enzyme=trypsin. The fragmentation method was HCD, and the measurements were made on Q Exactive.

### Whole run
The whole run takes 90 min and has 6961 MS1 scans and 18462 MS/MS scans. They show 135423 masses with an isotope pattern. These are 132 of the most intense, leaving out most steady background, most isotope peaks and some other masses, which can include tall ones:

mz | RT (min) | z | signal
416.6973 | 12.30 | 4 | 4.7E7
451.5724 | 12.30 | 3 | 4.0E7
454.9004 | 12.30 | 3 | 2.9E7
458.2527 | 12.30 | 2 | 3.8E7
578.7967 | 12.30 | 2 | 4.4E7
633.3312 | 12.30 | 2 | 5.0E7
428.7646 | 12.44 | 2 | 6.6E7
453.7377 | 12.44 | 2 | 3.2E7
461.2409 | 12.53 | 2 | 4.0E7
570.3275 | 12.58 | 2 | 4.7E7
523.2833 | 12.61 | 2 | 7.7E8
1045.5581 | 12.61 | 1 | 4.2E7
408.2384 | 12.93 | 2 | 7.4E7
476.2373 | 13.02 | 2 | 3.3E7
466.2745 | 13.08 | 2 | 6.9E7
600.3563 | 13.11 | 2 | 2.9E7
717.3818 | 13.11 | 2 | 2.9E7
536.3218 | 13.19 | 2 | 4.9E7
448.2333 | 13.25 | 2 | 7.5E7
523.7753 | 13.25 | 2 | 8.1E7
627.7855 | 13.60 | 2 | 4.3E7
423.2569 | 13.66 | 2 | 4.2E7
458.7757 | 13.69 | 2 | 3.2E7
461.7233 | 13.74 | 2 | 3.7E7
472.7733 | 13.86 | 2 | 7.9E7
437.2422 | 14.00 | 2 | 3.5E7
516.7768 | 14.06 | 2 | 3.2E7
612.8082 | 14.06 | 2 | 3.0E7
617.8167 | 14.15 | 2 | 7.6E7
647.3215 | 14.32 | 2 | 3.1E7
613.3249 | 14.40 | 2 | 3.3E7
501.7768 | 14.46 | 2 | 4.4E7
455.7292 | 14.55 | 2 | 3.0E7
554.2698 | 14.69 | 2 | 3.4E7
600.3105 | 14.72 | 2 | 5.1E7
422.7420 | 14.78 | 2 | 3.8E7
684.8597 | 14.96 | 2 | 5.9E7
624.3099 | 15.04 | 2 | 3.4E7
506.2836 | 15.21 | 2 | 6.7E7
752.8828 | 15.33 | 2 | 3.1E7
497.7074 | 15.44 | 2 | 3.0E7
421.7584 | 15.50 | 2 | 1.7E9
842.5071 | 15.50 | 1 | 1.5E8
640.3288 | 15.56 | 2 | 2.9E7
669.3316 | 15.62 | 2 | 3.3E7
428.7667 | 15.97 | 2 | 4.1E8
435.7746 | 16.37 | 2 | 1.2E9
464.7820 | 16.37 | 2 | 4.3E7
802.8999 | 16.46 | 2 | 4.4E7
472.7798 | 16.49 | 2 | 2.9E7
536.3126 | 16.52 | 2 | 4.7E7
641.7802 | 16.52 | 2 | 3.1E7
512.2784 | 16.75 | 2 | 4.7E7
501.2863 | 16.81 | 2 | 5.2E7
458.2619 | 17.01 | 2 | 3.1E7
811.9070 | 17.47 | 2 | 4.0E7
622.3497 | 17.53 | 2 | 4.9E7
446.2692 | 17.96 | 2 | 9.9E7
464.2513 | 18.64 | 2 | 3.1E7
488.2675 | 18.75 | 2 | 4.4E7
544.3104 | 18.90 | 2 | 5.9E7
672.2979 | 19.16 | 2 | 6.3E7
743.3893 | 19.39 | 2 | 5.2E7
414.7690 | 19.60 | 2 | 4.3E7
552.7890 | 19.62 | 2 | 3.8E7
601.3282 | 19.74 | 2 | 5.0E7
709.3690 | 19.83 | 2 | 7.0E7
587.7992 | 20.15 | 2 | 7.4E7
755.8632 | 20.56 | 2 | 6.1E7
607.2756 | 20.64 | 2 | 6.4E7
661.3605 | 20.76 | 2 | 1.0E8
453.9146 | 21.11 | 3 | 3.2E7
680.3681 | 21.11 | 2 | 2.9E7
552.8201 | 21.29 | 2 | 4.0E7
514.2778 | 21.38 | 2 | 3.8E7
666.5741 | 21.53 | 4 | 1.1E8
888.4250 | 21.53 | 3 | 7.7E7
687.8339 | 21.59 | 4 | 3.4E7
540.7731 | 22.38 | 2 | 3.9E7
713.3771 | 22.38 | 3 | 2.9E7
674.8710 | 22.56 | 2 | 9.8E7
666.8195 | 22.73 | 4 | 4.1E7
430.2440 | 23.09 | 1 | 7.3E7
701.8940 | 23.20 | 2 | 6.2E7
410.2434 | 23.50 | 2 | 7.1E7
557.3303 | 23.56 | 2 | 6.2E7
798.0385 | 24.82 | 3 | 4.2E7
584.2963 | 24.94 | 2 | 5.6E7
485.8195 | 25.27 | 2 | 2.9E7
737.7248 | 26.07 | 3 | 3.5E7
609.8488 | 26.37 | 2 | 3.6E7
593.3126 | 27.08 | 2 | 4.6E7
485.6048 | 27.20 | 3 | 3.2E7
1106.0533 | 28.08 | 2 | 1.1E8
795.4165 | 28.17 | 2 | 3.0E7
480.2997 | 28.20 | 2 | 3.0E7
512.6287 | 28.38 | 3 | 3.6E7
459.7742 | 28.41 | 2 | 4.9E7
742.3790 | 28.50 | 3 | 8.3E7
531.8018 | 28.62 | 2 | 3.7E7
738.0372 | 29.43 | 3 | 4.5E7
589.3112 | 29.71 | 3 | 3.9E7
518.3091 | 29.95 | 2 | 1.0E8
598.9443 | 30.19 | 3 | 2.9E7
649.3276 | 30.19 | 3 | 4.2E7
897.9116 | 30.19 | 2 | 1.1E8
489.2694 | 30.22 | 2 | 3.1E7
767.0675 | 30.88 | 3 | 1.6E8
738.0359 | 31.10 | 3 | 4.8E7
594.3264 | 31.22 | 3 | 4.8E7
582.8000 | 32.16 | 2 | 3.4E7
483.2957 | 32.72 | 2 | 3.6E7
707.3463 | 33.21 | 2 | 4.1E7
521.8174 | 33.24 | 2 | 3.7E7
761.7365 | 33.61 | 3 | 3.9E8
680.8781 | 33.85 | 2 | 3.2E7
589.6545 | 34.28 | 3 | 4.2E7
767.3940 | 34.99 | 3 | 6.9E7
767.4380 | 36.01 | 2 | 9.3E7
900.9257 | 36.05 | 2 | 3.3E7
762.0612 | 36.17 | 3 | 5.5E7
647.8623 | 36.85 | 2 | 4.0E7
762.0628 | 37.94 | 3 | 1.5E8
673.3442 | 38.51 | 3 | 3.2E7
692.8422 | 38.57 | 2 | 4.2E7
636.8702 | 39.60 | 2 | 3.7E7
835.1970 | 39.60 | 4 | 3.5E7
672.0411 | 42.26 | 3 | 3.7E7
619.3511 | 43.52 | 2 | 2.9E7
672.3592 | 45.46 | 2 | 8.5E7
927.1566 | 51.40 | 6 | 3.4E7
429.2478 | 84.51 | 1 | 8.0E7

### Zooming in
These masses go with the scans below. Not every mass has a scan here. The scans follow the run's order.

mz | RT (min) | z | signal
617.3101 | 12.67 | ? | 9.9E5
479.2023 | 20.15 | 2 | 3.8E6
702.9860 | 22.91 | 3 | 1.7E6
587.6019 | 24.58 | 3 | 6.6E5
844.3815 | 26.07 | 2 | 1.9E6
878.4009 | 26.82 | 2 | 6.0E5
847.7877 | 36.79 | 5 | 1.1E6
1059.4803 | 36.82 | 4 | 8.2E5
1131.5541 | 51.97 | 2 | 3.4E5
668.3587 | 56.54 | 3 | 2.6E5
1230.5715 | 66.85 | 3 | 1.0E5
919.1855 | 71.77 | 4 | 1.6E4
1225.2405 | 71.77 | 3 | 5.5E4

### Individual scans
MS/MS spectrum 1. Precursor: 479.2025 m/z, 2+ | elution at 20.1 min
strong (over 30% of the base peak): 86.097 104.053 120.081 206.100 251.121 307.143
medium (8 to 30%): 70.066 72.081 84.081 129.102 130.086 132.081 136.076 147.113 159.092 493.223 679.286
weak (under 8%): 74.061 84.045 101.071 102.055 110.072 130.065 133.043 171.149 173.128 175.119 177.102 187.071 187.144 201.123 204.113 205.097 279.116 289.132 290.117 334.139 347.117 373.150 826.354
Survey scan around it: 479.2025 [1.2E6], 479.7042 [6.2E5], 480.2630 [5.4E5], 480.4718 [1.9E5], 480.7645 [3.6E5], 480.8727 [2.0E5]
Annotation: 147.113 is y(1) +K, 307.143 is y(2) +C(+57.02), 493.223 is y(3) +W, 679.286 is y(5) +GE, 826.354 is y(6) +F, 279.116 is b(2) +MF, 129.102 is y(1)-H2O, 130.086 is y(1)-NH3, 289.132 is y(2)-H2O, 290.117 is y(2)-NH3, 251.121 is a(2), 177.102 is internal-FG-CO, 187.071 is internal-GE, 205.097 is internal-FG, 334.139 is internal-FGE, 347.117 is internal-WC(+57.02), 373.150 is internal-GEW, 84.045 is immonium E-H2O, 84.081 is immonium K-NH3, 102.055 is immonium E, 104.053 is immonium M, 120.081 is immonium F, 133.043 is immonium C(cam), 159.092 is immonium W
Leading candidate: MFGEWC(+57.02)K (prob. 99%)

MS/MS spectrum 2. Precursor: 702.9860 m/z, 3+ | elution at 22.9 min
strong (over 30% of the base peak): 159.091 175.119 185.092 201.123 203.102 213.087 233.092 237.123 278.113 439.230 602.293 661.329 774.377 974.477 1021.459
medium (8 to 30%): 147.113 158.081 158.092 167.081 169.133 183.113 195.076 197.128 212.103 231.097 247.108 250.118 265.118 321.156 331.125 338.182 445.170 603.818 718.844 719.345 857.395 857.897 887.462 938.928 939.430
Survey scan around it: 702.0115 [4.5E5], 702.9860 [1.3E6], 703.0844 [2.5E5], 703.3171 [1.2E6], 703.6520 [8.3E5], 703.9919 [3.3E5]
Annotation: 175.119 is y(1) +R, 338.182 is y(2) +Y, 439.230 is y(3) +T, 602.293 is y(4) +Y, 774.377 is y(6) +AT, 887.462 is y(7) +L, 603.818 is y(9)^2 +RY, 661.329 is y(10)^2 +D, 718.844 is y(11)^2 +D, 857.395 is y(13)^2 +NY, 938.928 is y(14)^2 +Y, 231.097 is b(2) +ET, 158.092 is y(1)-NH3, 321.156 is y(2)-NH3, 213.087 is b(2)-H2O, 203.102 is a(2), 237.123 is internal-TY-CO, 247.108 is internal-TY-H2O, 250.118 is internal-YN-CO, 265.118 is internal-TY, 278.113 is internal-YN, 719.345 is y(11)^2 iso1, 857.897 is y(13)^2 iso1, 939.430 is y(14)^2 iso1
Leading candidate: ETYNYDDRYLATYTYR (prob. 99%)

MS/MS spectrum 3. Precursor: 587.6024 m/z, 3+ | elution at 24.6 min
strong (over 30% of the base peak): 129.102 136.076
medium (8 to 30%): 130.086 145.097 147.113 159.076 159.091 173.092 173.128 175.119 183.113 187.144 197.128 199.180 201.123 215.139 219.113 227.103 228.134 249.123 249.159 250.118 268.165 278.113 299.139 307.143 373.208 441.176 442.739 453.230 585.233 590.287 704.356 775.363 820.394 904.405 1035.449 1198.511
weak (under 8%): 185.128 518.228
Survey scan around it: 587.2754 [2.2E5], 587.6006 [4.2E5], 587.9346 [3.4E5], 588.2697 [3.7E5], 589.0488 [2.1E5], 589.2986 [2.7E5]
Annotation: 175.119 is y(1) +R, 453.230 is y(3) +FM, 590.287 is y(4) +H, 775.363 is y(6) +NA, 904.405 is y(7) +E, 1035.449 is y(8) +M, 518.228 is y(8)^2, 1198.511 is y(9) +Y, 173.092 is b(2) +AT, 268.165 is b(3)-H2O, 145.097 is a(2), 441.176 is internal-NYY, 136.076 is immonium Y
Leading candidate: ATINYYMENAHFMR (prob. 99%)

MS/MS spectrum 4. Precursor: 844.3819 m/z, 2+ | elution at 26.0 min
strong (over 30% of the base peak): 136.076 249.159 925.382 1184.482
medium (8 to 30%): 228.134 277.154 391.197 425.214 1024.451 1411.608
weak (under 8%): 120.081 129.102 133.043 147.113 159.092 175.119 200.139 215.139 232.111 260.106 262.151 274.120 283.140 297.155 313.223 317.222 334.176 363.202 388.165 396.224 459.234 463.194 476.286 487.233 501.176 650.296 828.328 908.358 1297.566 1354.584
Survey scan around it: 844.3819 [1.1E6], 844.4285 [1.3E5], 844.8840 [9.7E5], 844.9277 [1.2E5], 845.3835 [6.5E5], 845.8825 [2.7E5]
Annotation: 175.119 is y(1) +R, 262.151 is y(2) +S, 425.214 is y(3) +Y, 828.328 is y(7), 925.382 is y(8) +P, 463.194 is y(8)^2, 1024.451 is y(9) +V, 1184.482 is y(10) +C(+57.02), 1297.566 is y(11) +I, 1354.584 is y(12) +G, 1411.608 is y(13) +G, 277.154 is b(2) +YI, 334.176 is b(3) +G, 391.197 is b(4) +G, 908.358 is y(8)-NH3, 249.159 is a(2), 363.202 is a(4), 228.134 is internal-IGG, 232.111 is internal-C(+57.02)V-CO, 260.106 is internal-C(+57.02)V, 274.120 is internal-IC(+57.02), 388.165 is internal-GGIC(+57.02), 501.176 is internal-PGC(+57.02)AD, 133.043 is immonium C(cam), 136.076 is immonium Y
Leading candidate: YIGGIC(+57.02)VPGC(+57.02)ADYSR (prob. 99%)

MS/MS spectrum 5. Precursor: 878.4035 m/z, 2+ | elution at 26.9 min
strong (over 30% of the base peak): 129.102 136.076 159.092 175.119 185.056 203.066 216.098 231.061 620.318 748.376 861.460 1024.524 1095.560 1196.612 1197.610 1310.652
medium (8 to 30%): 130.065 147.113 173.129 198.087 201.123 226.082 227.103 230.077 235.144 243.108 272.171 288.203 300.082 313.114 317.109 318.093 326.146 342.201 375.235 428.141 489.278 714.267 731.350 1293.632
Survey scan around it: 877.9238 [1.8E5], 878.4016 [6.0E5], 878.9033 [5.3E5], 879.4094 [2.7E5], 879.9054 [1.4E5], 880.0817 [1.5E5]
Annotation: 175.119 is y(1) +R, 288.203 is y(2) +L, 375.235 is y(3) +S, 489.278 is y(4) +N, 620.318 is y(5) +M, 748.376 is y(6) +Q, 861.460 is y(7) +L, 1024.524 is y(8) +Y, 1095.560 is y(9) +A, 1196.612 is y(10) +T, 1310.652 is y(11) +N, 230.077 is b(2) +DN, 317.109 is b(3) +S, 731.350 is y(6)-NH3, 1293.632 is y(11)-NH3, 300.082 is b(3)-NH3, 428.141 is b(4)-H2O, 714.267 is b(7)-H2O, 173.129 is internal-SL-CO, 198.087 is internal-NT-H2O, 201.123 is internal-SL, 216.098 is internal-NT, 136.076 is immonium Y, 1197.610 is y(10) iso1
Leading candidate: DNSENTAYLQMNSLR (prob. 45%); else DDSQNTAYLQMNSLR (prob. 40%)

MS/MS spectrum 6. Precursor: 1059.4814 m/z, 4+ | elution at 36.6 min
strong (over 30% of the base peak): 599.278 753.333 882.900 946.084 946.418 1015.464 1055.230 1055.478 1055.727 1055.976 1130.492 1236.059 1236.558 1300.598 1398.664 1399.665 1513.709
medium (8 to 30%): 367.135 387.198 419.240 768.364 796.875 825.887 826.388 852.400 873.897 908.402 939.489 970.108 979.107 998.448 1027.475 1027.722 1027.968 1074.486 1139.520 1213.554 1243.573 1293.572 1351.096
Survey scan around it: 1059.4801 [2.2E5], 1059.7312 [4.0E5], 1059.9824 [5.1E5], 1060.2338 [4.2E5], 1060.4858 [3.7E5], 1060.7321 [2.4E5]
Annotation: 419.240 is y(3) +PFR, 753.333 is y(6) +SC(+57.02)S, 852.400 is y(7) +V, 1015.464 is y(8) +Y, 1130.492 is y(9) +D, 1243.573 is y(10) +L, 1300.598 is y(11) +G, 1399.665 is y(12) +V, 1513.709 is y(13) +N, 825.887 is y(14)^2 +H, 1236.059 is y(21)^2, 1293.572 is y(22)^2 +D, 946.418 is y(25)^3 +HGG, 387.198 is b(3) +ETR, 599.278 is b(5) +PD, 939.489 is b(9), 1398.664 is b(13), 768.364 is b(14)^2 +H, 796.875 is b(15)^2 +G, 882.900 is b(17)^2 +GD, 1139.520 is b(22)^2, 946.084 is b(26)^3, 979.107 is b(27)^3 +V, 998.448 is y(8)-NH3, 873.897 is b(17)-H2O^2, 1055.230 is precursor-NH3^4, 367.135 is internal-HGGD, 826.388 is y(14)^2 iso1, 1055.478 is precursor-NH3^4 iso1, 1055.727 is precursor-NH3^4 iso2, 1055.976 is precursor-NH3^4 iso3, 1236.558 is y(21)^2 iso1
Leading candidate: ETRPDLGLGIC(+57.02)GEHGGDPTSVEFC(+57.02)HNVGLDYVSC(+57.02)SPFR (prob. 99%)

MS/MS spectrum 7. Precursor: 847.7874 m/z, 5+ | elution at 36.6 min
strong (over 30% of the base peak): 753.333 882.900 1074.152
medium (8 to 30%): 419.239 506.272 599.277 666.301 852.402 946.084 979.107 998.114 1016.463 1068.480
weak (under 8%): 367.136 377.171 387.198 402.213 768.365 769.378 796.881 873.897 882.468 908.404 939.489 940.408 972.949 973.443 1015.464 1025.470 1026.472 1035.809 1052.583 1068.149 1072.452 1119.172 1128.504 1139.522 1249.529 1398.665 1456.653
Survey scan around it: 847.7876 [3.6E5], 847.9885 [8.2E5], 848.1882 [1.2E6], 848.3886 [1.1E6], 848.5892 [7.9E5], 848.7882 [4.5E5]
Same neutral mass as scan 6, in a different charge state and at about the same time. Recurring here: that scan's b(17)^2, b(22)^2, b(26)^3, b(27)^3, y(3), y(6), y(7) and y(8).
Annotation: 419.239 is y(3) +PFR, 506.272 is y(4) +S, 666.301 is y(5) +C(+57.02), 753.333 is y(6) +S, 377.171 is y(6)^2, 852.402 is y(7) +V, 1015.464 is y(8) +Y, 387.198 is b(3) +ETR, 599.277 is b(5) +PD, 769.378 is b(7) +LG, 882.468 is b(8) +L, 939.489 is b(9) +G, 1398.665 is b(13), 768.365 is b(14)^2 +H, 796.881 is b(15)^2 +G, 882.900 is b(17)^2 +GD, 1025.470 is b(20)^2 +PTS, 1139.522 is b(22)^2 +VE, 946.084 is b(26)^3, 979.107 is b(27)^3 +V, 998.114 is b(28)^3 +G, 1035.809 is b(29)^3 +L, 1074.152 is b(30)^3 +D, 1128.504 is b(31)^3 +Y, 402.213 is y(3)-NH3, 873.897 is b(17)-H2O^2, 972.949 is b(19)-H2O^2, 973.443 is b(19)-NH3^2, 1016.463 is b(20)-H2O^2, 367.136 is internal-HGGD
Leading candidate: ETRPDLGLGIC(+57.02)GEHGGDPTSVEFC(+57.02)HNVGLDYVSC(+57.02)SPFR (prob. 99%)

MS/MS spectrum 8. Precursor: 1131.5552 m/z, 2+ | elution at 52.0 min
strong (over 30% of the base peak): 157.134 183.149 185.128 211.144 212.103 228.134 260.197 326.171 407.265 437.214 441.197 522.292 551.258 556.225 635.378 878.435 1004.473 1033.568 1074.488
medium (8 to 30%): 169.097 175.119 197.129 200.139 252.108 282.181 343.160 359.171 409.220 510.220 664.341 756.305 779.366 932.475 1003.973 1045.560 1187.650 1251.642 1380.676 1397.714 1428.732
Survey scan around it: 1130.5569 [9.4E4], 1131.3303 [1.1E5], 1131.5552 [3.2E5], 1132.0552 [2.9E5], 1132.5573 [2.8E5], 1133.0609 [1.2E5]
Annotation: none made
Leading candidate: unassigned

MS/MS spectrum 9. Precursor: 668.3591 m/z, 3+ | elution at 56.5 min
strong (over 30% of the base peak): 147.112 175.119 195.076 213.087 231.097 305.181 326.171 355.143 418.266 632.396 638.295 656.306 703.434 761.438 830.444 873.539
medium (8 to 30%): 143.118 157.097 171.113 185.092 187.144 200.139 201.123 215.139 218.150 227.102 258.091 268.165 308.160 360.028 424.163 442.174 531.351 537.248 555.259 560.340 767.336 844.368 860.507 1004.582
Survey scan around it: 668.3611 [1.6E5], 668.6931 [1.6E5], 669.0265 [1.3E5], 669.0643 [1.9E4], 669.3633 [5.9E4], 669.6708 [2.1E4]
Annotation: 147.112 is y(1) +K, 218.150 is y(2) +A, 305.181 is y(3) +S, 418.266 is y(4) +L, 531.351 is y(5) +L, 632.396 is y(6) +T, 703.434 is y(7) +A, 873.539 is y(9) +GI, 1004.582 is y(10) +M, 830.444 is y(16)^2, 231.097 is b(2) +ET, 200.139 is y(2)-H2O, 201.123 is y(2)-NH3, 213.087 is b(2)-H2O, 326.171 is b(3)-H2O, 767.336 is b(7)-H2O, 143.118 is internal-GI-CO, 171.113 is internal-GI, 187.144 is internal-TI-CO, 215.139 is internal-TI, 258.091 is internal-PC(+57.02), 355.143 is internal-PPC(+57.02), 442.174 is internal-PPC(+57.02)S, 555.259 is internal-PPC(+57.02)SL, 656.306 is internal-PPC(+57.02)SLT
Leading candidate: ETIPPC(+57.02)SLTMGIATLLSAK (prob. 50%); else ETIPPC(+57.02)SITMGIATLLSAK (prob. 50%)

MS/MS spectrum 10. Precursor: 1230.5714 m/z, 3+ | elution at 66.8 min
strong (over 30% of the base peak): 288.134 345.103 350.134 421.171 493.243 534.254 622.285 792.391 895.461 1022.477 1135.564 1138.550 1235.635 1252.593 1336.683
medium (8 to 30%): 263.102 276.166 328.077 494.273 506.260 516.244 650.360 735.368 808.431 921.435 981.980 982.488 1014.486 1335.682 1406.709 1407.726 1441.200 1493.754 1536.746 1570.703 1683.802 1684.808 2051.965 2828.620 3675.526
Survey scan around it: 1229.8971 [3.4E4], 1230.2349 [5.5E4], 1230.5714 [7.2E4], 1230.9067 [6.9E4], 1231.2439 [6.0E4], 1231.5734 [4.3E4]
Annotation: 276.166 is y(2) +TR, 494.273 is y(4) +AF, 650.360 is y(6) +GV, 808.431 is y(8) +GT, 895.461 is y(9) +S, 1138.550 is y(11) +NE, 1252.593 is y(12) +N, 1536.746 is y(15) +GNL, 1683.802 is y(16) +F, 345.103 is b(3) +DND, 328.077 is b(3)-NH3, 1684.808 is y(16) iso1
Leading candidate: DNDIPYSWGTAVNVM(+15.99)PMVFGNLNNESGTGVAFTR (prob. 50%); else DNDIPYSWGTAVNVMPM(+15.99)VFGNLNNESGTGVAFTR (prob. 40%)

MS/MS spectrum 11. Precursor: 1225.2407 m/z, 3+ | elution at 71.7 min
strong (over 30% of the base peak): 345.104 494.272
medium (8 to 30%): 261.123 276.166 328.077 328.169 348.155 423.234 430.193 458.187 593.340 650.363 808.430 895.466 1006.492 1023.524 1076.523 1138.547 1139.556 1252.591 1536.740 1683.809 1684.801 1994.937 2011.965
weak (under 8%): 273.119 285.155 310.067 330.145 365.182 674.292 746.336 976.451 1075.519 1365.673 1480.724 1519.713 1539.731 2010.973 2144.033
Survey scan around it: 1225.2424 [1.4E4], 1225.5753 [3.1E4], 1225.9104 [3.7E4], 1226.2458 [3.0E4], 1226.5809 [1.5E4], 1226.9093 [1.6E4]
Annotation: 276.166 is y(2) +TR, 423.234 is y(3) +F, 494.272 is y(4) +A, 593.340 is y(5) +V, 650.363 is y(6) +G, 808.430 is y(8) +GT, 895.466 is y(9) +S, 1138.547 is y(11) +NE, 1252.591 is y(12) +N, 1365.673 is y(13) +L, 1536.740 is y(15) +GN, 1683.809 is y(16) +F, 2010.973 is y(19) +PMV, 345.104 is b(3) +DND, 458.187 is b(4) +I, 1006.492 is y(10)-H2O, 1519.713 is y(15)-NH3, 328.077 is b(3)-NH3, 430.193 is a(4), 261.123 is internal-PY, 285.155 is internal-AVN, 328.169 is internal-VMP, 330.145 is internal-PYS-H2O, 348.155 is internal-PYS, 1139.556 is y(11) iso1, 1684.801 is y(16) iso1
Leading candidate: DNDIPYSWGTAVNVMPMVFGNLNNESGTGVAFTR (prob. 90%)

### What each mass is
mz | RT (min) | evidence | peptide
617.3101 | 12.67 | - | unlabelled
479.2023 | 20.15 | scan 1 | MFGEWC(+57.02)K
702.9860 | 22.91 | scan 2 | ETYNYDDRYLATYTYR
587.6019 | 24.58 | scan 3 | ATINYYMENAHFMR
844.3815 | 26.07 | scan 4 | YIGGIC(+57.02)VPGC(+57.02)ADYSR
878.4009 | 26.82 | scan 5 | DNSENTAYLQMNSLR (only a guess)
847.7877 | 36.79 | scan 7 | ETRPDLGLGIC(+57.02)GEHGGDPTSVEFC(+57.02)HNVGLDYVSC(+57.02)SPFR
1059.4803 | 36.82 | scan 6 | ETRPDLGLGIC(+57.02)GEHGGDPTSVEFC(+57.02)HNVGLDYVSC(+57.02)SPFR
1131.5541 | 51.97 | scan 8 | unlabelled
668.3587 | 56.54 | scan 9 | ETIPPC(+57.02)SLTMGIATLLSAK (I or L uncertain)
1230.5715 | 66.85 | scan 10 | DNDIPYSWGTAVNVM(+15.99)PMVFGNLNNESGTGVAFTR (site uncertain)
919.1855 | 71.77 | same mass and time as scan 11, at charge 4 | DNDIPYSWGTAVNVMPMVFGNLNNESGTGVAFTR
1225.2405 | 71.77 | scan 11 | DNDIPYSWGTAVNVMPMVFGNLNNESGTGVAFTR